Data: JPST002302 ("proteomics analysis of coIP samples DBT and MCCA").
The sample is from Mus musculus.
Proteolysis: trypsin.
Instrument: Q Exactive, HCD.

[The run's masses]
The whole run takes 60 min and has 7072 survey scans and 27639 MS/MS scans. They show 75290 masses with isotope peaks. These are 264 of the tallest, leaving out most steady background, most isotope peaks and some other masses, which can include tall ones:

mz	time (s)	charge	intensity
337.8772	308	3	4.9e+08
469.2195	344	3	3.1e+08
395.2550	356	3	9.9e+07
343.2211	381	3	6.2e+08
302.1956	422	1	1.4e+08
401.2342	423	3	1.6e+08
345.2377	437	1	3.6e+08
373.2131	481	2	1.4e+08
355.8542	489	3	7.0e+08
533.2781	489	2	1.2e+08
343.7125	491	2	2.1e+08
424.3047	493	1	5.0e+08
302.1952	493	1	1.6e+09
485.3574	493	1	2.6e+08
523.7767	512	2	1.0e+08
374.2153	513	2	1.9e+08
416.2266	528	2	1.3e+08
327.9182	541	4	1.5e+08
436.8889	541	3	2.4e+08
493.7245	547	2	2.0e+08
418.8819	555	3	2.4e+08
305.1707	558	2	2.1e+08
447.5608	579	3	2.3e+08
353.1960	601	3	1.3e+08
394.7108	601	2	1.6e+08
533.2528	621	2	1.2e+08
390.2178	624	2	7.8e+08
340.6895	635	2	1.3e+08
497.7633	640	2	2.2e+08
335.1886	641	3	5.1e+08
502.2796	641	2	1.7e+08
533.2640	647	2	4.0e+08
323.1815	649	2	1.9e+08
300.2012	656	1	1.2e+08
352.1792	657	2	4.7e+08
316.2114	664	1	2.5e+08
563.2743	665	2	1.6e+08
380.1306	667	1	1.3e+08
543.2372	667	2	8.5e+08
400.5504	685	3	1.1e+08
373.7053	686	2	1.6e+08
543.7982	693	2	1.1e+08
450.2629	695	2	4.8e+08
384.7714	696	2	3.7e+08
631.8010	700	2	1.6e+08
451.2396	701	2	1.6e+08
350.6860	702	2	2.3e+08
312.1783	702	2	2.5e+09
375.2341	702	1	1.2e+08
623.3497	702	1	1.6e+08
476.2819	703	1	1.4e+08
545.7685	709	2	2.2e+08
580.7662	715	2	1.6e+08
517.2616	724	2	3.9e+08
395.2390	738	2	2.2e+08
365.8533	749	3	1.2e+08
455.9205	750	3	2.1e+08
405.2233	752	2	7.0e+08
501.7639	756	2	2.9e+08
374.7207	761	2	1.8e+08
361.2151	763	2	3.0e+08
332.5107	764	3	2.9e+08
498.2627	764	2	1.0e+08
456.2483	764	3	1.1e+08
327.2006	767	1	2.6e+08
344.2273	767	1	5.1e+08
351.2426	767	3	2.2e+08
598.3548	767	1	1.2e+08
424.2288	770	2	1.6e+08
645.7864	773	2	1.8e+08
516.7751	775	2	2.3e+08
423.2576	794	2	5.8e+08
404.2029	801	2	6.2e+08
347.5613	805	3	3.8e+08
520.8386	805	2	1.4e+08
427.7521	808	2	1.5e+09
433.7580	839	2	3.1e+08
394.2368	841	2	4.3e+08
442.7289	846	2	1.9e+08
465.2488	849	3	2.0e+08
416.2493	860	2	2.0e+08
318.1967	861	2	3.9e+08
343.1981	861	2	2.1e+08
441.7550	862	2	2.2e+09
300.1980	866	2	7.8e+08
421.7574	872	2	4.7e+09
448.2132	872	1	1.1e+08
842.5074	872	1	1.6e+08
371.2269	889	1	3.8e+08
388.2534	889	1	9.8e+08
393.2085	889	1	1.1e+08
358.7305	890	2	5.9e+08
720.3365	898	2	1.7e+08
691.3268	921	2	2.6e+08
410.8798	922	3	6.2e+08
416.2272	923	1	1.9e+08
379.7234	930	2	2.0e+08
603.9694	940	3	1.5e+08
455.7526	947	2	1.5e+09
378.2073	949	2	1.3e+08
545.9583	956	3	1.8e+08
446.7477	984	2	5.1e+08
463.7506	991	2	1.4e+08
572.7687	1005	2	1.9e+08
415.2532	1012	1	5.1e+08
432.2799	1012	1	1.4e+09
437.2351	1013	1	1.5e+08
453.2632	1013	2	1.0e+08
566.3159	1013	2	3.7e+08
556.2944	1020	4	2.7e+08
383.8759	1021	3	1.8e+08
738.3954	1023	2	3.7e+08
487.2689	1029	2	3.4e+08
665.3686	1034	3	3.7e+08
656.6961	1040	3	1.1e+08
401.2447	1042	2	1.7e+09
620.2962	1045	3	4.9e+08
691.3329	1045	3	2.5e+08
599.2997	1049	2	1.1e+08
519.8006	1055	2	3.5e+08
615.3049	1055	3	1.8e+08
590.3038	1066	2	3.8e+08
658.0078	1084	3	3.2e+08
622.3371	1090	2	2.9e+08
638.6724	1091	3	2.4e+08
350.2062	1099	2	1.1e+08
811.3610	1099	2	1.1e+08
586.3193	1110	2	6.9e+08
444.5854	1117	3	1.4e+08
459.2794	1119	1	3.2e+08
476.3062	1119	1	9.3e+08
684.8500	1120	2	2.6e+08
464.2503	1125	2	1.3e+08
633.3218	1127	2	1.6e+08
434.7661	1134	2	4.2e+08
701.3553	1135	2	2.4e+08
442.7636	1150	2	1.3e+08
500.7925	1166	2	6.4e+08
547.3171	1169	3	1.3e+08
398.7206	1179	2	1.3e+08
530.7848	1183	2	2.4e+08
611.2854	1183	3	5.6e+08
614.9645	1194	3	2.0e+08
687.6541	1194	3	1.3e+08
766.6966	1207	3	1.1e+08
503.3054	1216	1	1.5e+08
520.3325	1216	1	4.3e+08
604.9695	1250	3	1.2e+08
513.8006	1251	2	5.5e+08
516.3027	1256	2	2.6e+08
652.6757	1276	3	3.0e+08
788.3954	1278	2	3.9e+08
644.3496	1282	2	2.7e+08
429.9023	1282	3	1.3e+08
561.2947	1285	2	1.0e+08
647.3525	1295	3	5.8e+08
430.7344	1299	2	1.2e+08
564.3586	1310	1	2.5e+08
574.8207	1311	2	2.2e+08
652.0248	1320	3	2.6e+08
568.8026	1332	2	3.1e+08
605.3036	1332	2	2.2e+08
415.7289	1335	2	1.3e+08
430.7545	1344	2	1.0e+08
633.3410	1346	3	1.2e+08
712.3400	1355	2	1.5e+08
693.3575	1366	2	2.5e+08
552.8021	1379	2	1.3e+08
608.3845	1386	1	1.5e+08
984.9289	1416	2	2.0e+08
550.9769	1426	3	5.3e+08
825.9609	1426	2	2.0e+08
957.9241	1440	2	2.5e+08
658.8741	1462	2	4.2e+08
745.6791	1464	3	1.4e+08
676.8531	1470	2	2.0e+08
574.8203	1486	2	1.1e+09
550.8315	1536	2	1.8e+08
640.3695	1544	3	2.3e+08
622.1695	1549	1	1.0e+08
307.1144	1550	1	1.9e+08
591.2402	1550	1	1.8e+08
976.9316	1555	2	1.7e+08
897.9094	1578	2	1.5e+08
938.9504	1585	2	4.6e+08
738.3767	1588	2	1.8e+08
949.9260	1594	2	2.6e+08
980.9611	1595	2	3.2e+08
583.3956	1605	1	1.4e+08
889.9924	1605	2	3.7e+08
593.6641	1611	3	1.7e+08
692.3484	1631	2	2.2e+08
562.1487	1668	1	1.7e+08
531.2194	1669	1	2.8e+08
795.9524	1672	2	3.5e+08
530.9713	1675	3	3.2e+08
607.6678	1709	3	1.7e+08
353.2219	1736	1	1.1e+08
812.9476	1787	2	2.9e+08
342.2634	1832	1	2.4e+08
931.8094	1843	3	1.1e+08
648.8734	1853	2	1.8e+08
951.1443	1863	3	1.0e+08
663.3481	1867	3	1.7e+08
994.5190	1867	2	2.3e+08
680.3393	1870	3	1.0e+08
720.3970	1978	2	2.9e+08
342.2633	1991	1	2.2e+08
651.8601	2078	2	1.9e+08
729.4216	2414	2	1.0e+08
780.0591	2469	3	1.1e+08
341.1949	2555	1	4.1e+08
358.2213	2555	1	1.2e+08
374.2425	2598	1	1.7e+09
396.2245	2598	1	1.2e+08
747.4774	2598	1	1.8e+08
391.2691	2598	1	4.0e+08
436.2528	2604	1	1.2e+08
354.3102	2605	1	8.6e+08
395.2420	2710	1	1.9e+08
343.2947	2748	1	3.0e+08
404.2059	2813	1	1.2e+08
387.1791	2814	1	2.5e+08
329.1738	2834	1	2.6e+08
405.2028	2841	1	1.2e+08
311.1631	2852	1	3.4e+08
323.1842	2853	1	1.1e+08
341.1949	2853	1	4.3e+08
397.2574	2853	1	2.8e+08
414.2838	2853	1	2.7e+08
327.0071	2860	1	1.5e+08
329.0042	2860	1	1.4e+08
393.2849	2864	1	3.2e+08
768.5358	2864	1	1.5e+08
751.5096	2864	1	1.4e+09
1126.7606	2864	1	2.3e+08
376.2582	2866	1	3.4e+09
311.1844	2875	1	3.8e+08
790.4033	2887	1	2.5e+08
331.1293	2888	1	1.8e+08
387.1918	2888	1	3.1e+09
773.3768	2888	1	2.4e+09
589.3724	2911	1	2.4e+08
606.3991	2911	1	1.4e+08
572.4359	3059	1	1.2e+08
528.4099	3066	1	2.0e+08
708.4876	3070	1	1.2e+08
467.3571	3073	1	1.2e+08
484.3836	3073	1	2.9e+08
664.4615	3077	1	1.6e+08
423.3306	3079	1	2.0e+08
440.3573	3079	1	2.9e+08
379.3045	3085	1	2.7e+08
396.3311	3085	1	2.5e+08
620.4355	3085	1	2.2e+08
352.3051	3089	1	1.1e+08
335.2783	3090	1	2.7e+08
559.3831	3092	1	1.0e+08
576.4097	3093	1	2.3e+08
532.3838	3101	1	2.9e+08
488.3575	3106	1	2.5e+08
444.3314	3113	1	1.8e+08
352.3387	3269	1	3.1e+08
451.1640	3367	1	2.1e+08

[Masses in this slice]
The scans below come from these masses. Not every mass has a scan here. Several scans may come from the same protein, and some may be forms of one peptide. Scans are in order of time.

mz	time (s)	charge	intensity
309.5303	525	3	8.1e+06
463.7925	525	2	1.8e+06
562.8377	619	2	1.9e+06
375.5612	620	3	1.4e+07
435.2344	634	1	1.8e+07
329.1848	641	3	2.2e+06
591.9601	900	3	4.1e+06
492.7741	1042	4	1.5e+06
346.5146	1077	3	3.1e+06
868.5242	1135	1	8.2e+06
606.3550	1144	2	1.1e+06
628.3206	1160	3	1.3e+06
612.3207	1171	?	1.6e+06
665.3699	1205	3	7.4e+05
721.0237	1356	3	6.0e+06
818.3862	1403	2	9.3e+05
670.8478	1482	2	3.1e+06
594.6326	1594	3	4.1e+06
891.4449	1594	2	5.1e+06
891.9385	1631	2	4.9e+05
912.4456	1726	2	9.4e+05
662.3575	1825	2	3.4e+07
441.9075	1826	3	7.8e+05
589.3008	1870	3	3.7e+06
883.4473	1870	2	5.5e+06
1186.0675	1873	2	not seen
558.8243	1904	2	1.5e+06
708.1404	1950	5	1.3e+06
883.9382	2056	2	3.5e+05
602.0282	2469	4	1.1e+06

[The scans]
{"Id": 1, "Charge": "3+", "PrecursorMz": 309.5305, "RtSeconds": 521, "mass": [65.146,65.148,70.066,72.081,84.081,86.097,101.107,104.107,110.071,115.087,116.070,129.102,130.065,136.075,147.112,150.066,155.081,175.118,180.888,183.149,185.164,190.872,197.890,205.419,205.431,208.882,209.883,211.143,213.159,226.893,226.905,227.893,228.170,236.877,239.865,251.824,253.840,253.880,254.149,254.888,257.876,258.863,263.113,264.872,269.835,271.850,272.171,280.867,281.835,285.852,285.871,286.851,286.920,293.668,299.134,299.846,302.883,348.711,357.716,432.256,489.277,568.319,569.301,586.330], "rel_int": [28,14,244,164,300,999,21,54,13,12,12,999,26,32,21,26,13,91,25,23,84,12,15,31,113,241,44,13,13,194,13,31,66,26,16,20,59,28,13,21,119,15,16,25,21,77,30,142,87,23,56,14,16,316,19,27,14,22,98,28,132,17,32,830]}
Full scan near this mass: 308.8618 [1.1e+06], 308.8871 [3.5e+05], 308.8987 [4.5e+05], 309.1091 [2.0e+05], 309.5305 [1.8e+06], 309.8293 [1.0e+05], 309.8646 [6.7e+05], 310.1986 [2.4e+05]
Suggested sequence: LVKPGGSLR 99%
Protein: a variant or close relative of Igh protein (Igh, Q58E61)
Peak assignments:
  86.10 imm L/I
  586.33 y6
  293.67 y6++
  84.08 imm K-NH3
  70.07 imm P
  72.08 imm V
  489.28 y5
  357.72 y7++
  175.12 y1
  185.16 a2
  228.17 internal VK
  569.30 y6-NH3
  432.26 y4
  348.71 y7-H2O++
  101.11 imm K
  299.13 internal PGGS
  568.32 y6-H2O
  155.08 internal PG
  211.14 b4-NH3++
  213.16 b2

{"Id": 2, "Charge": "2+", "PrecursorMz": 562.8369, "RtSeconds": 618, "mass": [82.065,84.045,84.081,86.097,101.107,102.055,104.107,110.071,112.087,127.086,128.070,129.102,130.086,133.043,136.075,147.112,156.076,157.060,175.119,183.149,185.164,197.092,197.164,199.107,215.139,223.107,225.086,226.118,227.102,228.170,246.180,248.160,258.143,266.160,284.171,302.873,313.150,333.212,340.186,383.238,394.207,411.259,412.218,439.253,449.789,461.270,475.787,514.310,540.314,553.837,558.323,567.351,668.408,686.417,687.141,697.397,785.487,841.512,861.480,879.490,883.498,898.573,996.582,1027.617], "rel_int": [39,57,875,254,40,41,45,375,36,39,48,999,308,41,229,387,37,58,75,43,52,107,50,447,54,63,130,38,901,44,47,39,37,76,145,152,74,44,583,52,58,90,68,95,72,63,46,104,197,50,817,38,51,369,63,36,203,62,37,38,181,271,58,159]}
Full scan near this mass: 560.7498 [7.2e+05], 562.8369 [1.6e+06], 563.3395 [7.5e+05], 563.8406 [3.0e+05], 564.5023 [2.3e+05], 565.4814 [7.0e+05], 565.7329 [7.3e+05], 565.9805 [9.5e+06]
Suggested sequence: PELVKPGASVK 99%
Protein: Ighg protein (Ighg, Q8R3H6) (or a close relative)
Peak assignments:
  129.10 y1-H2O
  227.10 b2
  84.08 imm K-NH3
  558.32 y6
  340.19 b3
  199.11 a2
  147.11 y1
  686.42 y7
  130.09 y1-NH3
  898.57 y9
  86.10 imm L/I
  785.49 y8
  540.31 y6-H2O
  1027.62 y10
  514.31 y10++
  439.25 b4
  411.26 a4
  313.15 internal PGAS
  449.79 y9++
  412.22 internal PGASV
  461.27 y5
  84.05 imm E-H2O
  668.41 y7-H2O
  246.18 y2
  228.17 y2-H2O
  333.21 y3
  102.06 imm E
  101.11 imm K
  226.12 internal PGA
  567.35 b5
  879.49 b9
  861.48 b9-H2O
  258.14 internal ASV

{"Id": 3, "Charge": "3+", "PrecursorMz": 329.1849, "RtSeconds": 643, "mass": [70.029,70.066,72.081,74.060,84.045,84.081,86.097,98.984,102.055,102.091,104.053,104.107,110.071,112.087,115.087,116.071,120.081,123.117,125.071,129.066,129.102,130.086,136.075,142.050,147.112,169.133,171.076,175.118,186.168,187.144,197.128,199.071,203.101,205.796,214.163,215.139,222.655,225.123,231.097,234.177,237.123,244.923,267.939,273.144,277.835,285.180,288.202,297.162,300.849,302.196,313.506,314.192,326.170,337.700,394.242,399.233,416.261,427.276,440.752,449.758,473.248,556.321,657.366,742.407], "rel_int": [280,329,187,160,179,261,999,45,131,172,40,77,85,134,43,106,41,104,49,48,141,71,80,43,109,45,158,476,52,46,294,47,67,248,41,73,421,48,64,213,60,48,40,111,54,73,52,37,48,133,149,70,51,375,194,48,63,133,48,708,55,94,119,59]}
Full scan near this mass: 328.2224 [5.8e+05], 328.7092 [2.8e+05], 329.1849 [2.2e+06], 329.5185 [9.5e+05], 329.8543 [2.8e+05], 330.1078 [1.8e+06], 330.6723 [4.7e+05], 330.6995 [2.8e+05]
Suggested sequence: (+26)-DAVETRLR 70%; alternatively something else 30%
Protein: Ubiquinone biosynthesis protein COQ9, mitochondrial (Coq9, Q8K1Z0), if the peptide is right
Peak assignments:
  86.10 imm L/I
  175.12 y1
  222.66 y3++
  337.70 y5++
  72.08 imm V
  84.05 imm E-H2O
  74.06 imm T
  112.09 imm R-NH3
  427.28 y3-NH3
  102.06 imm E
  657.37 y5-NH3
  288.20 y2
  142.05 b1

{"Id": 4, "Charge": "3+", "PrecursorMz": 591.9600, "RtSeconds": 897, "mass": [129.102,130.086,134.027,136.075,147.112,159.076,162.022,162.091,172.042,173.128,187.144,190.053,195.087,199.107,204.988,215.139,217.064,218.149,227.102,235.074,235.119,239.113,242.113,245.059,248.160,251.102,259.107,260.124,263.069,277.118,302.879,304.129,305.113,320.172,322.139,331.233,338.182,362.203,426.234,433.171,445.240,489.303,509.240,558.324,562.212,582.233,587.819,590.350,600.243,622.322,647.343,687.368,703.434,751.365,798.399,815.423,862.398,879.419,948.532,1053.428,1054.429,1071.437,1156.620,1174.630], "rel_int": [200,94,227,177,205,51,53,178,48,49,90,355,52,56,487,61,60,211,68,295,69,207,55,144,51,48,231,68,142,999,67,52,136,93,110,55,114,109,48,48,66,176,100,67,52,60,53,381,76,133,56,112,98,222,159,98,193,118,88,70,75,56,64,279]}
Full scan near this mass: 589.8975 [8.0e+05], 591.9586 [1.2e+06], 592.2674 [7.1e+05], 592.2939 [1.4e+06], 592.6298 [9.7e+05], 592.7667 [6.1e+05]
Suggested sequence: CTVTHPESDTLTGTIAK 90%
Protein: Igh protein (Igh, Q58E61)
Peak assignments:
  590.35 y6
  218.15 y2
  147.11 y1
  129.10 y1-H2O
  489.30 y5
  703.43 y7
  130.09 y1-NH3
  1054.43 b10-H2O 13C
  1053.43 b10-H2O
  1071.44 b10
  331.23 y3
  304.13 b3

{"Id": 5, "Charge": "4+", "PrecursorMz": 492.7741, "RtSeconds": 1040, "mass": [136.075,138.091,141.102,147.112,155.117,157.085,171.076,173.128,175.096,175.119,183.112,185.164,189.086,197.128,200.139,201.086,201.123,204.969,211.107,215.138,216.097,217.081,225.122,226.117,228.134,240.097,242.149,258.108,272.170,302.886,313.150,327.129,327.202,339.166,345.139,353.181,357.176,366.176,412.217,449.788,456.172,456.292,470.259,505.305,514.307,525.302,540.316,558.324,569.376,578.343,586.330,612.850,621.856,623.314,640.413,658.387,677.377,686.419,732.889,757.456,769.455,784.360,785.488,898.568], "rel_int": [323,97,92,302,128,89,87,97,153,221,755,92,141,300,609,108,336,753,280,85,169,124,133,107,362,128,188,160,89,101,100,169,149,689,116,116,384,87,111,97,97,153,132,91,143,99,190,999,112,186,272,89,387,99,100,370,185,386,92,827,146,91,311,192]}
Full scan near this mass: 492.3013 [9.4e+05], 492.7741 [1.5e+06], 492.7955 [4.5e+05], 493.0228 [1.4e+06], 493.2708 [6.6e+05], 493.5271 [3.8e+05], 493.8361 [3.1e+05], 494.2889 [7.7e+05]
Suggested sequence: EVQLQQSGAELVKPGASVK 99%
Protein: Igh protein (Igh, Q58E61)
Peak assignments:
  558.32 y6
  339.17 b3-H2O
  621.86 y13++
  686.42 y7
  357.18 b3
  201.12 a2
  785.49 y8
  147.11 y1
  211.11 b2-H2O
  898.57 y9
  540.32 y6-H2O
  578.34 y12++
  677.38 y14-NH3++
  216.10 internal SGA
  258.11 internal GAE
  514.31 y10++
  470.26 b4
  240.10 internal GAE-H2O
  345.14 internal SGAE
  412.22 internal PGASV
  226.12 internal PGA
  313.15 internal PGAS
  449.79 y9++
  505.31 y10-H2O++
  612.85 y13-H2O++

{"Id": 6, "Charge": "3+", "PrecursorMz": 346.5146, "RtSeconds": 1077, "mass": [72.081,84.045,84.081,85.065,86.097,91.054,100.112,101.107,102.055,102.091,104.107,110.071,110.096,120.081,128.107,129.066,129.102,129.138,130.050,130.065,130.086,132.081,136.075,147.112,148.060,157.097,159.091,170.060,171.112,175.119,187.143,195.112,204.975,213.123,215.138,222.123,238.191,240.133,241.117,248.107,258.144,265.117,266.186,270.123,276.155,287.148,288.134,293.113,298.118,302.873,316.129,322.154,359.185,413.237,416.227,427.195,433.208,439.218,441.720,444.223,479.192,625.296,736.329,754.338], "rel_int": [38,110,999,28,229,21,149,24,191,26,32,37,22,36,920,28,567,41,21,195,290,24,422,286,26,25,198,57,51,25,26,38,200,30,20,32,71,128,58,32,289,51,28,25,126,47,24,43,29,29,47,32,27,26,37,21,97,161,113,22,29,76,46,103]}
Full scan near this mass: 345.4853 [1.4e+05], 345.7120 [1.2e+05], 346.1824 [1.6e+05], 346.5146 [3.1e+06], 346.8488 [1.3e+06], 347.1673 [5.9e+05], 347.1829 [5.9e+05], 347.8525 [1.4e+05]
Suggested sequence: none found

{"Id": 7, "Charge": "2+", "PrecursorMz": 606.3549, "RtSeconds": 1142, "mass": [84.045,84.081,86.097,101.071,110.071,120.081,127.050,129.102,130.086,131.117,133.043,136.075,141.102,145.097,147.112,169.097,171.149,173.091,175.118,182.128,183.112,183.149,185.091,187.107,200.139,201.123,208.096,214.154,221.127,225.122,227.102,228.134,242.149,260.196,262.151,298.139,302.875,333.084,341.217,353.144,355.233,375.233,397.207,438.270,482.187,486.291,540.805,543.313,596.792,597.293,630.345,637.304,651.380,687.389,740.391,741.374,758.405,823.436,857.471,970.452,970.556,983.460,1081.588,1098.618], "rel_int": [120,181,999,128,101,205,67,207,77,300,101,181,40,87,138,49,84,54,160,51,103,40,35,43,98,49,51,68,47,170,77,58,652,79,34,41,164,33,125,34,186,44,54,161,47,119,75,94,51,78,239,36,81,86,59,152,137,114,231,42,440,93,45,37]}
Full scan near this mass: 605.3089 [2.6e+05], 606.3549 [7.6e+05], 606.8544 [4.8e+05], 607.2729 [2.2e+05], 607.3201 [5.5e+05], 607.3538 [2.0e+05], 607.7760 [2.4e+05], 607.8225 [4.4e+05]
Suggested sequence: IQLVQSGPELK 99%
Protein: a variant or close relative of Igh protein (Igh, Q58E61)
Peak assignments:
  86.10 imm L/I
  242.15 b2
  970.56 y9
  630.35 y6
  857.47 y8
  129.10 y1-H2O
  355.23 b3
  84.08 imm K-NH3
  225.12 b2-NH3
  741.37 y7-NH3
  147.11 y1
  758.41 y7
  101.07 imm Q
  341.22 internal QLV
  84.05 imm E-H2O
  486.29 y4
  200.14 internal VQ-CO
  543.31 y5
  651.38 b6-H2O
  260.20 y2
  130.09 y1-NH3
  227.10 internal PE
  540.81 y10-H2O++
  214.15 a2
  740.39 y7-H2O
  228.13 internal VQ
  397.21 internal GPEL
  1081.59 y10-NH3
  1098.62 y10

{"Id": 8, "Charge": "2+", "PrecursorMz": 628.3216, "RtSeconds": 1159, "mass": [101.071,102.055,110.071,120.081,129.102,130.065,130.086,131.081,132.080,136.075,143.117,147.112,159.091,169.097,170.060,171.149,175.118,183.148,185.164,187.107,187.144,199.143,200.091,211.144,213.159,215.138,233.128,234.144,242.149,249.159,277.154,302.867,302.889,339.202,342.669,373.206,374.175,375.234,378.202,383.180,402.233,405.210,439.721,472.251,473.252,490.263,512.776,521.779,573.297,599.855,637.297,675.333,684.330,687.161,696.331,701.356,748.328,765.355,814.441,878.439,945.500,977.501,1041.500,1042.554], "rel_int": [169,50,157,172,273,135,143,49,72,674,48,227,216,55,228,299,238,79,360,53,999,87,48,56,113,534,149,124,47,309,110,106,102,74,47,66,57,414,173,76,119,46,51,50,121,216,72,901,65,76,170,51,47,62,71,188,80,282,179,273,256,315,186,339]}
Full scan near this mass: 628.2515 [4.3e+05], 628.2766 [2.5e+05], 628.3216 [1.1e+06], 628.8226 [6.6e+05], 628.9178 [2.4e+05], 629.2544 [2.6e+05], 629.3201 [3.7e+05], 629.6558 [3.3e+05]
Suggested sequence: TLYLQM(ox)S(fo)SLR 60%; alternatively TLYLQM(ox)SS(fo)LR 25%
These differ only in where the modification sits.
Protein: a variant or close relative of Igh protein (Igh, Q58E61)
Peak assignments under the best match:
  187.14 a2
  136.08 imm Y
  215.14 b2
  375.23 y3
  977.50 y8-CH4SO
  765.36 y6
  878.44 y7
  175.12 y1
  490.26 y4
  701.36 y6-CH4SO
  1041.50 y8
  814.44 y7-CH4SO
  378.20 b3
  637.30 y5
  101.07 imm Q
  748.33 y6-NH3
  383.18 y6++
  573.30 y5-CH4SO
  374.18 y6-H2O++
  439.72 y7++
  472.25 y4-H2O
  405.21 internal YLQ

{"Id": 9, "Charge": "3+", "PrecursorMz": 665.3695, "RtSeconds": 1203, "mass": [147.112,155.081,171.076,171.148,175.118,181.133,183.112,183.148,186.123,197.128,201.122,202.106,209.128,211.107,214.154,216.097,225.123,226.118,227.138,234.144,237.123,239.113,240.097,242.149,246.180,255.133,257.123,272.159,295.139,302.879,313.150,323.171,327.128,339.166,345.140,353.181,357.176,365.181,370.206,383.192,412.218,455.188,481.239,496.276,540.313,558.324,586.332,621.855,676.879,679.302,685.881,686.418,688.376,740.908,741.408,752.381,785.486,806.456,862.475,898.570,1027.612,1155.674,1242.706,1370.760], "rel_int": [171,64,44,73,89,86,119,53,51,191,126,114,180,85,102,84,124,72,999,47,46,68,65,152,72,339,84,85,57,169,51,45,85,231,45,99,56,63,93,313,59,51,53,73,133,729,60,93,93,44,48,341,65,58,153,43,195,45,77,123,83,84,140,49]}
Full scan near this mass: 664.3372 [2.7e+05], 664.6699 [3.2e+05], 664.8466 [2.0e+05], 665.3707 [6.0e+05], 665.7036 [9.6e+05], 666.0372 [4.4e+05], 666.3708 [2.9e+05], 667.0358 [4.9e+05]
Against scan 5, this peptide measures about 26.02 Da heavier. Recurring here: that scan's y1, y6, y7, y8, y9 and y13++. Shifted by that mass: that scan's b3 to 383.19, b4 to 496.28.
Suggested sequence: (+26)-EVQLQQSGAELVKPGASVK 85%; alternatively something else 15%
Protein: Igh protein (Igh, Q58E61)
Peak assignments:
  227.14 a2
  558.32 y6
  686.42 y7
  255.13 b2
  383.19 b3
  785.49 y8
  147.11 y1
  242.15 internal QL
  1242.71 y13
  540.31 y6-H2O
  898.57 y9
  214.15 internal QL-CO
  676.88 y14-H2O++
  370.21 internal QLQ
  621.86 y13++
  1155.67 y12
  257.12 internal QQ
  216.10 internal QS
  1027.61 y10
  496.28 b4
  246.18 y2
  226.12 internal PGA
  155.08 internal PG
  365.18 b3-H2O
  412.22 internal PGASV
  740.91 y15-H2O++
  313.15 internal PGAS
  1370.76 y14
  685.88 y14++
  237.12 b2-H2O
  345.14 internal SGAE
  806.46 y16++

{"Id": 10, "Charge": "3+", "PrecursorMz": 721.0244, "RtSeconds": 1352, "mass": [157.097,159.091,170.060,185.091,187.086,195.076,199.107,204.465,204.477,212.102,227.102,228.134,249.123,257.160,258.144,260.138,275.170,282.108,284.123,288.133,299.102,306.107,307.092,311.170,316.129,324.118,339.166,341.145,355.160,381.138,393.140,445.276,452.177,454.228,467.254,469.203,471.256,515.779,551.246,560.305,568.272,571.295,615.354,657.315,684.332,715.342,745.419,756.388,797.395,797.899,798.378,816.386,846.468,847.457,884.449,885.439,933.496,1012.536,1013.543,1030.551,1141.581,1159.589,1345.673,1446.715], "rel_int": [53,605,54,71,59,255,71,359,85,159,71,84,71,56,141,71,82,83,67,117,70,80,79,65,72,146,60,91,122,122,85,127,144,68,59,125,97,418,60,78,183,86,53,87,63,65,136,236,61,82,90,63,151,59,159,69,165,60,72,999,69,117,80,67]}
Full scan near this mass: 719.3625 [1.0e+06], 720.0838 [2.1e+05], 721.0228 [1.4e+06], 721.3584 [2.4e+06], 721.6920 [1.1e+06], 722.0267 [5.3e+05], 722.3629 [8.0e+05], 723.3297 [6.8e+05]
Suggested sequence: NPEGAVFTWEPSTGKDAVQK 99%
Protein: Igh protein (Igh, Q58E61)
Peak assignments:
  1030.55 y10
  159.09 imm W
  515.78 y10++
  195.08 b2-NH3
  568.27 b6
  933.50 y9
  212.10 b2
  846.47 y8
  324.12 b3-NH3
  452.18 b5-NH3
  258.14 y2-NH3
  745.42 y7
  445.28 y4
  469.20 b5
  355.16 internal PEGA
  381.14 b4-NH3
  1159.59 y11
  288.13 internal TW
  471.26 internal PSTGK
  341.15 b3
  798.38 b8-H2O
  571.30 y11-H2O++
  228.13 internal VQ
  275.17 y2
  797.90 y14++ 13C
  1345.67 y12
  560.31 y5
  1013.54 y10-H2O 13C
  316.13 internal WE
  260.14 internal TW-CO
  249.12 internal FT
  185.09 internal PS
  199.11 internal PE-CO
  227.10 internal PE
  1141.58 y11-H2O
  454.23 internal PEGAV
  1446.72 y13
  284.12 internal PEG
  715.34 b7
  816.39 b8
  797.40 y14++
  551.25 b6-NH3
  1012.54 y10-H2O
  467.25 y9++
  257.16 y2-H2O
  157.10 internal PS-CO

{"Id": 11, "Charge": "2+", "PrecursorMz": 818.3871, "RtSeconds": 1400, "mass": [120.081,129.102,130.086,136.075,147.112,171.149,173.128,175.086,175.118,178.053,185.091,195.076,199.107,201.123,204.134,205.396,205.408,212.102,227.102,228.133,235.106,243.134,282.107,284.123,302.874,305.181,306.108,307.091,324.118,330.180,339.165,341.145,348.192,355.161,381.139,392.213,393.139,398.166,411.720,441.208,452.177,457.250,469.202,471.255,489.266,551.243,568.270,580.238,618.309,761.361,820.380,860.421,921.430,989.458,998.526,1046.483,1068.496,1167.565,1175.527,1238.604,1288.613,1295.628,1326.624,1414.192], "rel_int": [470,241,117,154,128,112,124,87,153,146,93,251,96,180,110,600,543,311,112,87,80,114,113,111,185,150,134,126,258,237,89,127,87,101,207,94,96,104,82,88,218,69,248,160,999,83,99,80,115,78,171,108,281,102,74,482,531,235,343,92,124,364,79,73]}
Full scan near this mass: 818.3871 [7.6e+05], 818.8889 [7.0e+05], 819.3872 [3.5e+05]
Against scan 10, this peptide measures about 525.29 Da lighter. Recurring here: that scan's b2, b3, b5 and b6. Shifted by that mass: that scan's y12 to 820.38 (y7 here), y13 to 921.43 (y8 here).
Suggested sequence: NPEGAVFTW(ox)EPSTGK 90%
Protein: Igh protein (Igh, Q58E61)
Peak assignments:
  489.27 y5
  1068.50 y9
  120.08 imm F
  1295.63 y12
  212.10 b2
  921.43 y8
  324.12 b3-NH3
  195.08 b2-NH3
  469.20 b5
  129.10 y1-H2O
  330.18 internal VFT-H2O
  1167.57 y10
  452.18 b5-NH3
  381.14 b4-NH3
  820.38 y7
  471.26 y5-H2O
  305.18 y3
  147.11 y1
  341.15 b3
  130.09 y1-NH3
  618.31 y6
  227.10 internal PE
  284.12 internal PEG
  204.13 y2
  398.17 b4
  355.16 internal PEGA
  568.27 b6
  199.11 internal PE-CO
  392.21 y4
  185.09 internal PS
  1238.60 y11
  441.21 a5
  228.13 internal GAV
  348.19 internal VFT
  551.24 b6-NH3
  580.24 internal FTW(ox)E
  761.36 y14++

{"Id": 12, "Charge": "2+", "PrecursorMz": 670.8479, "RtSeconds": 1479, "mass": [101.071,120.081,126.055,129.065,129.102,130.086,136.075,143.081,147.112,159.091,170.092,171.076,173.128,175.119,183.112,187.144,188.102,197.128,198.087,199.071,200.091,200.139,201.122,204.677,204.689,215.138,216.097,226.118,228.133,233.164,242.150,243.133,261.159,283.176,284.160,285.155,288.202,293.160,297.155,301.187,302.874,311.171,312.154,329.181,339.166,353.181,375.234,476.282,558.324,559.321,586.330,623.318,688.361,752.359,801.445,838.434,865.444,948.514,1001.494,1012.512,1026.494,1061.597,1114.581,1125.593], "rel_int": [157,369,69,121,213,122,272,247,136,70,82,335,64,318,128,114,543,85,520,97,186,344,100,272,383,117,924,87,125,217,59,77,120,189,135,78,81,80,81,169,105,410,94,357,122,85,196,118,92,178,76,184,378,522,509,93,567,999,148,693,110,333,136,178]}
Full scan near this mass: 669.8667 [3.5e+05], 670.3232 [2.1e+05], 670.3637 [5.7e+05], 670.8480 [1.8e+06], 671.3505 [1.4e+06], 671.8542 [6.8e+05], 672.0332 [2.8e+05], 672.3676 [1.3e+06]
Suggested sequence: NTLFLQ(deam)M(ox)TSLR 99%
Protein: Ighg protein (Ighg, Q91Z05)
Peak assignments:
  948.51 y8-CH4SO
  216.10 b2
  1012.51 y8
  865.44 y7
  188.10 a2
  752.36 y6
  198.09 b2-H2O
  801.45 y7-CH4SO
  311.17 b3-H2O
  688.36 y6-CH4SO
  120.08 imm F
  329.18 b3
  1061.60 y9-CH4SO
  175.12 y1
  233.16 internal LF-CO
  375.23 y3
  623.32 y5
  559.32 y5-CH4SO
  1125.59 y9
  301.19 a3
  183.11 internal SL-H2O
  261.16 internal LF
  476.28 y4
  215.14 internal TL
  187.14 internal TL-CO
  201.12 internal SL
  199.07 b2-NH3
  312.15 b3-NH3
  197.13 internal TL-H2O
  288.20 y2
  243.13 internal LQ(deam)
  173.13 internal SL-CO

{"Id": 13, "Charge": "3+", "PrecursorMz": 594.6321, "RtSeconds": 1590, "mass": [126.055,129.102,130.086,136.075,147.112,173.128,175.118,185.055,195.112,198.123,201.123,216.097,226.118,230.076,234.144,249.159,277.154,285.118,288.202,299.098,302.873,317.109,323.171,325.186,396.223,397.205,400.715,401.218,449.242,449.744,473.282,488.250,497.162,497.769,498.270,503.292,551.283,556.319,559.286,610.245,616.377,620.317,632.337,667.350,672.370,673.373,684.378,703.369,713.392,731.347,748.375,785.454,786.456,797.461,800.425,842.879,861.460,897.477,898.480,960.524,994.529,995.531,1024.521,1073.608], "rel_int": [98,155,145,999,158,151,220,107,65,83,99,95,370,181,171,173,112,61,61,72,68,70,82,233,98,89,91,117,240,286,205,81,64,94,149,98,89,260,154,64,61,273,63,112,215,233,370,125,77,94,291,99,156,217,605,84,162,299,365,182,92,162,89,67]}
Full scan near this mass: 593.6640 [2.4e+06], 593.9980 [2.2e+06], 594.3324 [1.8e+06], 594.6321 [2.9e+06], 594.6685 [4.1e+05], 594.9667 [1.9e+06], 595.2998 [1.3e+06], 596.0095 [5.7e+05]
Suggested sequence: DNSQSILYLQM(ox)NALR 99%
Protein: Igh protein (Igh, I6L985)
Peak assignments:
  136.08 imm Y
  684.38 y6-CH4SO
  748.38 y6
  620.32 y5
  556.32 y5-CH4SO
  175.12 y1
  797.46 y7-CH4SO
  473.28 y4
  960.52 y8-CH4SO
  230.08 b2
  861.46 y7
  731.35 y6-NH3
  1024.52 y8
  299.10 b3-H2O
  317.11 b3
  1073.61 y9-CH4SO
  288.20 y2
Probable second peptide in the scan: APQVYILPPPAEQLSR, charge 3, m/z 593.66; its peaks: b4 396.22, y4 503.29, b5 559.29, y5 632.34, b6 672.37, y6 703.37, b7 785.45, y7 800.43, y8 897.48, y9 994.53

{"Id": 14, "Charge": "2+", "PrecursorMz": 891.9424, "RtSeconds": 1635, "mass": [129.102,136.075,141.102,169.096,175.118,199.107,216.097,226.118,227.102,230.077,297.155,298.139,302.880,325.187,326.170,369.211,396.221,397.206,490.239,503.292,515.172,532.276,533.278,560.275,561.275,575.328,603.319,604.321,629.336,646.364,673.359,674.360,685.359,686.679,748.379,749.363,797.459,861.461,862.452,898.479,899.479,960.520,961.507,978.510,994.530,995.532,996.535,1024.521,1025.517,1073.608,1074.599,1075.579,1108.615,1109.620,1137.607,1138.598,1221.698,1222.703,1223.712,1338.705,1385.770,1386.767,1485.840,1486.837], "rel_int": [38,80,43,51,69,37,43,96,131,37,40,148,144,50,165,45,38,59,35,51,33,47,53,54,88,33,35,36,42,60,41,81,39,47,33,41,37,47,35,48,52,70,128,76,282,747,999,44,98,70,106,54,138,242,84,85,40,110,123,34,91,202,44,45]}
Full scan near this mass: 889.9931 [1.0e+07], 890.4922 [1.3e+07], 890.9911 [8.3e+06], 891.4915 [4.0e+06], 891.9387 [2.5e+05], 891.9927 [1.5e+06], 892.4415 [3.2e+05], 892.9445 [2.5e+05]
Suggested sequence: DNSQSILYLQM(ox)NALR isolated at M+1 20%; alternatively DNSQSILYLQ(deam)M(ox)NALR 15%; alternatively DNSQSILYLQM(ox)N(deam)ALR 10%; alternatively DNSQ(deam)SILYLQM(ox)NALR 5%; alternatively something else 50%
Protein: Igh protein (Igh, I6L985), if the peptide is right
Peak assignments under the best match:
  1025.52 y8 13C
  1137.61 y9
  136.08 imm Y
  1073.61 y9-CH4SO
  960.52 y8-CH4SO
  175.12 y1
  861.46 y7
  1024.52 y8
  230.08 b2
  797.46 y7-CH4SO
  748.38 y6
  515.17 b5-NH3

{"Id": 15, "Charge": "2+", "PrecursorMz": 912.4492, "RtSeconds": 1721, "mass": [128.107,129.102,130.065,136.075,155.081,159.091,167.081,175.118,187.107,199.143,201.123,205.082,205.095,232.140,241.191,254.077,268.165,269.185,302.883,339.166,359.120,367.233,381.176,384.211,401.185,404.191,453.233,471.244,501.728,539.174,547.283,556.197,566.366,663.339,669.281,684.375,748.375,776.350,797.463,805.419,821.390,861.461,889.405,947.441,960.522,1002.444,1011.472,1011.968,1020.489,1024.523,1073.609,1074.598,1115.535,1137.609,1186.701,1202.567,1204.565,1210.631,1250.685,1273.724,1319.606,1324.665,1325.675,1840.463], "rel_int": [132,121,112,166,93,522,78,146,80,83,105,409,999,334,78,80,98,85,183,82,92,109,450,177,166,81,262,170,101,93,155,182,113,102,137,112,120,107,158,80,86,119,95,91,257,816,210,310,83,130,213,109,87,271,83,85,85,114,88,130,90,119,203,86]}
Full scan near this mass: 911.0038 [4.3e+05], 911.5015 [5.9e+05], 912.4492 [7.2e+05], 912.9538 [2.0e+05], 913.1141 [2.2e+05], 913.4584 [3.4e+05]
Suggested sequence: (ac)-DNSQSILYLQM(ox)NALR 35%; alternatively something else 65%
Protein: Igh protein (Igh, I6L985), if the peptide is right
Peak assignments:
  1137.61 y9
  960.52 y8-CH4SO
  1073.61 y9-CH4SO
  556.20 b5-H2O
  136.08 imm Y
  797.46 y7-CH4SO
  175.12 y1
  669.28 b6-H2O
  1024.52 y8
  1273.72 y11-CH4SO
  748.38 y6
  861.46 y7
  684.38 y6-CH4SO
  359.12 b3
  1250.69 y10
  254.08 b2-H2O

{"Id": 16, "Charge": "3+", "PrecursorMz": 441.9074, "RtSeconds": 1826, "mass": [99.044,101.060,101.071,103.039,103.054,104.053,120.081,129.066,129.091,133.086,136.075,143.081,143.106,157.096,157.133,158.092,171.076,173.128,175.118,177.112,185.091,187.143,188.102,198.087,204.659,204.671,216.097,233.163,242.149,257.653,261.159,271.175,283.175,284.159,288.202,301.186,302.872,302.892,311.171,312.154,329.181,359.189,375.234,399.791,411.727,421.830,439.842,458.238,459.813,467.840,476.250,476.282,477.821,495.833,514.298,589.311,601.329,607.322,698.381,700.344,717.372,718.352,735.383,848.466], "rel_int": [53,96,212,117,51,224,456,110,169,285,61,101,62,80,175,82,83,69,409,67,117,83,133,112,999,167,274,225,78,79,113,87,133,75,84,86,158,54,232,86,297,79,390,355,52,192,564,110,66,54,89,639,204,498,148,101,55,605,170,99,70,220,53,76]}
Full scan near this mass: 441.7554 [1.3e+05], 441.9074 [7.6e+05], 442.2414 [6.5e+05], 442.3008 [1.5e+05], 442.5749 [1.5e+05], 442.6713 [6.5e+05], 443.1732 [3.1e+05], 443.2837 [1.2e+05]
Relative to scan 12, this peptide measures about 16.98 Da lighter. Recurring here: that scan's b2, b3, y1, y2, y3 and y4. Moved by the same mass: scan 12's y6 to 735.38, y7 to 848.47.
Suggested sequence: NTLFLQMTSLR 99%
Protein: Ighg protein (Ighg, Q91Z05)
Peak assignments:
  476.28 y4
  607.32 y5
  120.08 imm F
  175.12 y1
  375.23 y3
  329.18 b3
  216.10 b2
  311.17 b3-H2O
  233.16 internal LF-CO
  104.05 imm M
  718.35 y6-NH3
  101.07 imm Q
  188.10 a2
  261.16 internal LF
  198.09 b2-H2O
  458.24 b4-H2O
  589.31 y5-H2O
  476.25 b4
  271.18 y2-NH3
  312.15 b3-NH3
  301.19 a3
  288.20 y2
  158.09 y1-NH3
  359.19 y6-H2O++
  242.15 internal LQ
  848.47 y7
  717.37 y6-H2O
  735.38 y6

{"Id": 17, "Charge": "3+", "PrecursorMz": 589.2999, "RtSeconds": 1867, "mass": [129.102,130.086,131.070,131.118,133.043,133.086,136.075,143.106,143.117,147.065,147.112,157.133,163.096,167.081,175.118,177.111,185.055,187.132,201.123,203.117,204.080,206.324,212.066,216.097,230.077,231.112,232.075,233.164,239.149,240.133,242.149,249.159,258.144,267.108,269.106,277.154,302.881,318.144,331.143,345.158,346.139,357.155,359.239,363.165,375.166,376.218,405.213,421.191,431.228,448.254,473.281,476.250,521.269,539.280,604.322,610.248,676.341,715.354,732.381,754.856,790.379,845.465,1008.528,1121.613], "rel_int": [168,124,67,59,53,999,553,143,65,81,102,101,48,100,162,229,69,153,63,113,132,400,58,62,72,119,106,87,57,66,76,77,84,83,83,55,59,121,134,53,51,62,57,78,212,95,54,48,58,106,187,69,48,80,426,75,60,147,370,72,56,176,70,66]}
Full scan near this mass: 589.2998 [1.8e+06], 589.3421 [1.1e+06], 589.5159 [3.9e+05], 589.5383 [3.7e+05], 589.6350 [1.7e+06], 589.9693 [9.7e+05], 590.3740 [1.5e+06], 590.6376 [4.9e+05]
Against scan 13, the neutral mass is about 16.00 Da lighter. Shared peaks include scan 13's b2, y1 and y4. Shifted by that mass: scan 13's y5 to 604.32, y6 to 732.38, y7 to 845.47, y8 to 1008.53.
Suggested sequence: DNSQSILYLQMNALR 99%
Protein: Igh protein (Igh, I6L985)
Peak assignments:
  136.08 imm Y
  604.32 y5
  732.38 y6
  473.28 y4
  845.47 y7
  175.12 y1
  715.35 y6-NH3
  230.08 b2
  1008.53 y8
  1121.61 y9
  212.07 b2-H2O
  359.24 y3
  405.21 internal YLQ

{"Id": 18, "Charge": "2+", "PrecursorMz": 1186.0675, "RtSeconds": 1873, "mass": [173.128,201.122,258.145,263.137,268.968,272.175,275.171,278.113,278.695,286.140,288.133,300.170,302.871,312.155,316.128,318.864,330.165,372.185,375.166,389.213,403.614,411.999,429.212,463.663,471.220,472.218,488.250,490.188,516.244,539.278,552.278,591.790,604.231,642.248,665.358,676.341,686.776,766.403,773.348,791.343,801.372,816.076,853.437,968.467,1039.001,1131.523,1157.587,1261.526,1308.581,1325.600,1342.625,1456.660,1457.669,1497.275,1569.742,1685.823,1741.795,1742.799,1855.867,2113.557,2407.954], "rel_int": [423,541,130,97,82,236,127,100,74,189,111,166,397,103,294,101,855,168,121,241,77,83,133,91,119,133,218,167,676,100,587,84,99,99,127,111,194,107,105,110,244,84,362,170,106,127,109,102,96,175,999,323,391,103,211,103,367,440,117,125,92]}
Suggested sequence: SLEWIGN(deam)INPNYDSTIYNQK isolated at M+1 90%
Protein: Igh protein (Igh, Q58E61)
Peak assignments:
  1342.63 y11
  330.17 b3
  516.24 b4
  552.28 y4
  201.12 b2
  1742.80 y15 13C
  173.13 a2
  1457.67 y12 13C
  1741.80 y15
  853.44 y7
  1456.66 y12
  316.13 internal EW
  801.37 b7
  389.21 y3
  272.18 internal WI-CO
  488.25 a4
  1569.74 y13
  286.14 internal IGN(deam)
  1325.60 y11-NH3
  968.47 y8
  372.19 y3-NH3
  490.19 internal PNYD
  300.17 internal WI
  429.21 internal LEW
  472.22 internal WIGN(deam)
  258.15 y2-NH3
  665.36 y5
  275.17 y2
  1131.52 y9
  375.17 internal PNY
  288.13 internal EW-CO
  766.40 y6
  312.16 b3-H2O
  278.11 internal NY

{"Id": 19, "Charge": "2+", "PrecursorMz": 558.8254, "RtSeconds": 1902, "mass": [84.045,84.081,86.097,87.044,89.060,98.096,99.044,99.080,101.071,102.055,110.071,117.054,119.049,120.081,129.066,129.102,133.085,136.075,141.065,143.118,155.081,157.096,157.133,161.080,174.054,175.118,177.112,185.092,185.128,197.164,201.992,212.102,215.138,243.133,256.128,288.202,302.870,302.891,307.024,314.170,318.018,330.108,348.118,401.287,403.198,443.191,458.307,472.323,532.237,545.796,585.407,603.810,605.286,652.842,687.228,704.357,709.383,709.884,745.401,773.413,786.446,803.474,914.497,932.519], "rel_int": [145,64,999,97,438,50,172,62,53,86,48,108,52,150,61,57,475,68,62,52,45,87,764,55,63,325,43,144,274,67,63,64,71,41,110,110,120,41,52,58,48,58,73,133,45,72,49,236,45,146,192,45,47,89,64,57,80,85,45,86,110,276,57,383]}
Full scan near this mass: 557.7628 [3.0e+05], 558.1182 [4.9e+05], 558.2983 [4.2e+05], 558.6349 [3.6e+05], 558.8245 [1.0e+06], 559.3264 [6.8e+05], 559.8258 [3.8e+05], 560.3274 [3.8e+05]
Suggested sequence: ALEW(diox)LALIR 90%
Protein: a variant or close relative of Igh protein (Igh, I6L985)
Peak assignments:
  86.10 imm L/I
  157.13 a2
  932.52 y7
  175.12 y1
  803.47 y6
  185.13 b2
  472.32 y4
  585.41 y5
  84.05 imm E-H2O
  401.29 y3
  786.45 y6-NH3
  288.20 y2
  102.06 imm E
  348.12 internal EW(diox)
  215.14 internal LE-CO
  314.17 b3
  330.11 internal EW(diox)-H2O
  403.20 internal W(diox)LA
  532.24 b4
  243.13 internal LE

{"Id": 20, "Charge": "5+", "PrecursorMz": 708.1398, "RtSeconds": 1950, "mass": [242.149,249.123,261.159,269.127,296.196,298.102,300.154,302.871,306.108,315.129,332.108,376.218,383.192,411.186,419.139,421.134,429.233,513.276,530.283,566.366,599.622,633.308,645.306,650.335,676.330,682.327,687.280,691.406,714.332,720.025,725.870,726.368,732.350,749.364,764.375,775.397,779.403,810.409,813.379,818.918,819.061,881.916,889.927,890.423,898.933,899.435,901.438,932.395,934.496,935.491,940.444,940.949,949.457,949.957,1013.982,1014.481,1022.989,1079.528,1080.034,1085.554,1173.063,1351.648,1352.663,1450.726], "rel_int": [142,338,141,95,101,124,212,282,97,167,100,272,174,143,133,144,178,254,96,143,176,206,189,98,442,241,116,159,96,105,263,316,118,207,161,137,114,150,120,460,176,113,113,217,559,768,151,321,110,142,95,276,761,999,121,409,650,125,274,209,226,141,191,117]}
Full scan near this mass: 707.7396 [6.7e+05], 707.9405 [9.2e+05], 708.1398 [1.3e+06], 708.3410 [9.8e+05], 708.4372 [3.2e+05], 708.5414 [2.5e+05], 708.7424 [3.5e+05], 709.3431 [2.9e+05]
Suggested sequence: LSVDTDSWMRGDIYTC(cam)SVVHEALHNHHTQK 90%
Peak assignments:
  949.96 y16++ 13C
  899.44 y15++ 13C
  949.46 y16++
  898.93 y15++
  818.92 y14++
  676.33 y11++
  726.37 y12++ 13C
  940.95 y16-NH3++
  376.22 y3
  725.87 y12++
  513.28 y4
  890.42 y15-NH3++
  1085.55 y9
  633.31 y16+++
  1352.66 y11 13C
  599.62 y15+++
  764.38 y6
  901.44 y7
  810.41 y14-NH3++
  1351.65 y11
  775.40 y13++
  419.14 internal DTDS
  1450.73 y12
  889.93 y15-H2O++
  332.11 internal DTD
  650.34 y5
  940.44 y23+++

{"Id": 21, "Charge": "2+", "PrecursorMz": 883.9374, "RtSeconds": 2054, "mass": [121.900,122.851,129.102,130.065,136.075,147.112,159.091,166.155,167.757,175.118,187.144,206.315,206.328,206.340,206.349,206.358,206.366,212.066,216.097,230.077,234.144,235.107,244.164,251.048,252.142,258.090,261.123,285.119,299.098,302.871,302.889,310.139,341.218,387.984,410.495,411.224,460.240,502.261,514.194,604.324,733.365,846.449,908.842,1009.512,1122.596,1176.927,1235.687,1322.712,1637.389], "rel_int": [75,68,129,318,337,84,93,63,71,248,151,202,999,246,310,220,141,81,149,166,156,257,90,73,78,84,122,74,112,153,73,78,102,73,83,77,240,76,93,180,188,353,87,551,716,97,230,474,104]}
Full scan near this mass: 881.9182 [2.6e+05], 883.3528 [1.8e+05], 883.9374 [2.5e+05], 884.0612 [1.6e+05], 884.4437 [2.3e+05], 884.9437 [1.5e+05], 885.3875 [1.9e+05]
Relative to scan 17, this peptide measures about 0.98 Da heavier. Shared peaks include scan 17's b2, y1 and y5. Shifted by that mass: scan 17's y6 to 733.37, y7 to 846.45, y8 to 1009.51, y9 to 1122.60.
Suggested sequence: DNSQSILYLQ(deam)MNALR 98%
Protein: Igh protein (Igh, I6L985)
Peak assignments:
  1122.60 y9
  1009.51 y8
  1322.71 y11
  846.45 y7
  136.08 imm Y
  175.12 y1
  1235.69 y10
  733.37 y6
  604.32 y5
  230.08 b2
  216.10 internal SQ
  299.10 b3-H2O
  514.19 b5-H2O
  212.07 b2-H2O

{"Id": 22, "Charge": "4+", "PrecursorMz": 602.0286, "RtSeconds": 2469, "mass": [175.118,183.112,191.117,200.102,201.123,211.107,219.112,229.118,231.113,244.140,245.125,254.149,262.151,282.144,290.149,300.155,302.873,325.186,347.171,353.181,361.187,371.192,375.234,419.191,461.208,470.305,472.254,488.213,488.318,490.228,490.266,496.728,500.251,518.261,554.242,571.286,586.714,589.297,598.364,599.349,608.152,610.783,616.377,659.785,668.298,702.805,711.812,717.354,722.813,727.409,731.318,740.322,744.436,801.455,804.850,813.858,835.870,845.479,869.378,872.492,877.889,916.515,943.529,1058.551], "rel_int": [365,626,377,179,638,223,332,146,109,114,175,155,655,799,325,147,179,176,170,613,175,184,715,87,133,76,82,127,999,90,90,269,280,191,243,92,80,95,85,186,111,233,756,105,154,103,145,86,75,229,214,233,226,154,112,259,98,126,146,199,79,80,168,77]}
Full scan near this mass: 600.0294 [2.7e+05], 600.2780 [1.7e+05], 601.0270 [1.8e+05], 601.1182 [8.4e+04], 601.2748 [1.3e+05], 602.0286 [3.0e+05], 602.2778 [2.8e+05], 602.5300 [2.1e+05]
Suggested sequence: no reliable match

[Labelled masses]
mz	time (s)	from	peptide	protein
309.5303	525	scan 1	LVKPGGSLR	a variant or close relative of Igh
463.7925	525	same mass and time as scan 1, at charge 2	LVKPGGSLR	a variant or close relative of Igh
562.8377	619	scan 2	PELVKPGASVK	Ighg (or a close relative)
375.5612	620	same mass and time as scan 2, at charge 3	PELVKPGASVK	Ighg (or a close relative)
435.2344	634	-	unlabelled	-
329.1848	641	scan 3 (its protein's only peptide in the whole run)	(+26)-DAVETRLR (uncertain)	Coq9, if the peptide is right (rests on one peptide)
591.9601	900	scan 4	CTVTHPESDTLTGTIAK	Igh
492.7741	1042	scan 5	EVQLQQSGAELVKPGASVK	Igh
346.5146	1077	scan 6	unlabelled	-
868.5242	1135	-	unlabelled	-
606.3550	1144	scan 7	IQLVQSGPELK	a variant or close relative of Igh
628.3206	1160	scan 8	TLYLQM(ox)S(fo)SLR (site uncertain)	a variant or close relative of Igh
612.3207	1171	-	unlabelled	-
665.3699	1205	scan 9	(+26)-EVQLQQSGAELVKPGASVK	Igh
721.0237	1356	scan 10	NPEGAVFTWEPSTGKDAVQK	Igh
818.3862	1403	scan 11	NPEGAVFTW(ox)EPSTGK	Igh
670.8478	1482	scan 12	NTLFLQ(deam)M(ox)TSLR	Ighg
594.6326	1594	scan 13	DNSQSILYLQM(ox)NALR	Igh
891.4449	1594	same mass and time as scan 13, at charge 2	DNSQSILYLQM(ox)NALR	Igh
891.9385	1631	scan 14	DNSQSILYLQM(ox)NALR isolated at M+1 (only a guess)	Igh, if the peptide is right
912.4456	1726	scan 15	(ac)-DNSQSILYLQM(ox)NALR (only a guess)	Igh, if the peptide is right
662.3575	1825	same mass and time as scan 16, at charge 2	NTLFLQMTSLR	Ighg
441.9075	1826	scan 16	NTLFLQMTSLR	Ighg
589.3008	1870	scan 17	DNSQSILYLQMNALR	Igh
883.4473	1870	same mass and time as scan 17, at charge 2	DNSQSILYLQMNALR	Igh
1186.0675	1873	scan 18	SLEWIGN(deam)INPNYDSTIYNQK isolated at M+1	Igh
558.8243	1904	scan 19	ALEW(diox)LALIR	a variant or close relative of Igh
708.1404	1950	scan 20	LSVDTDSWMRGDIYTC(cam)SVVHEALHNHHTQK	-
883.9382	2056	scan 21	DNSQSILYLQ(deam)MNALR	Igh
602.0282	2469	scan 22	unlabelled	-

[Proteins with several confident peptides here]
- Scans 1, 4, 5, 7, 8, 9, 10, 11 and 18: 8 peptides of Igh protein (Igh, Q58E61) or of its close relatives.
- Scans 13, 17, 19 and 21: 2 peptides of Igh protein (Igh, I6L985) or of its close relatives. Scans 14 and 15 may belong here too.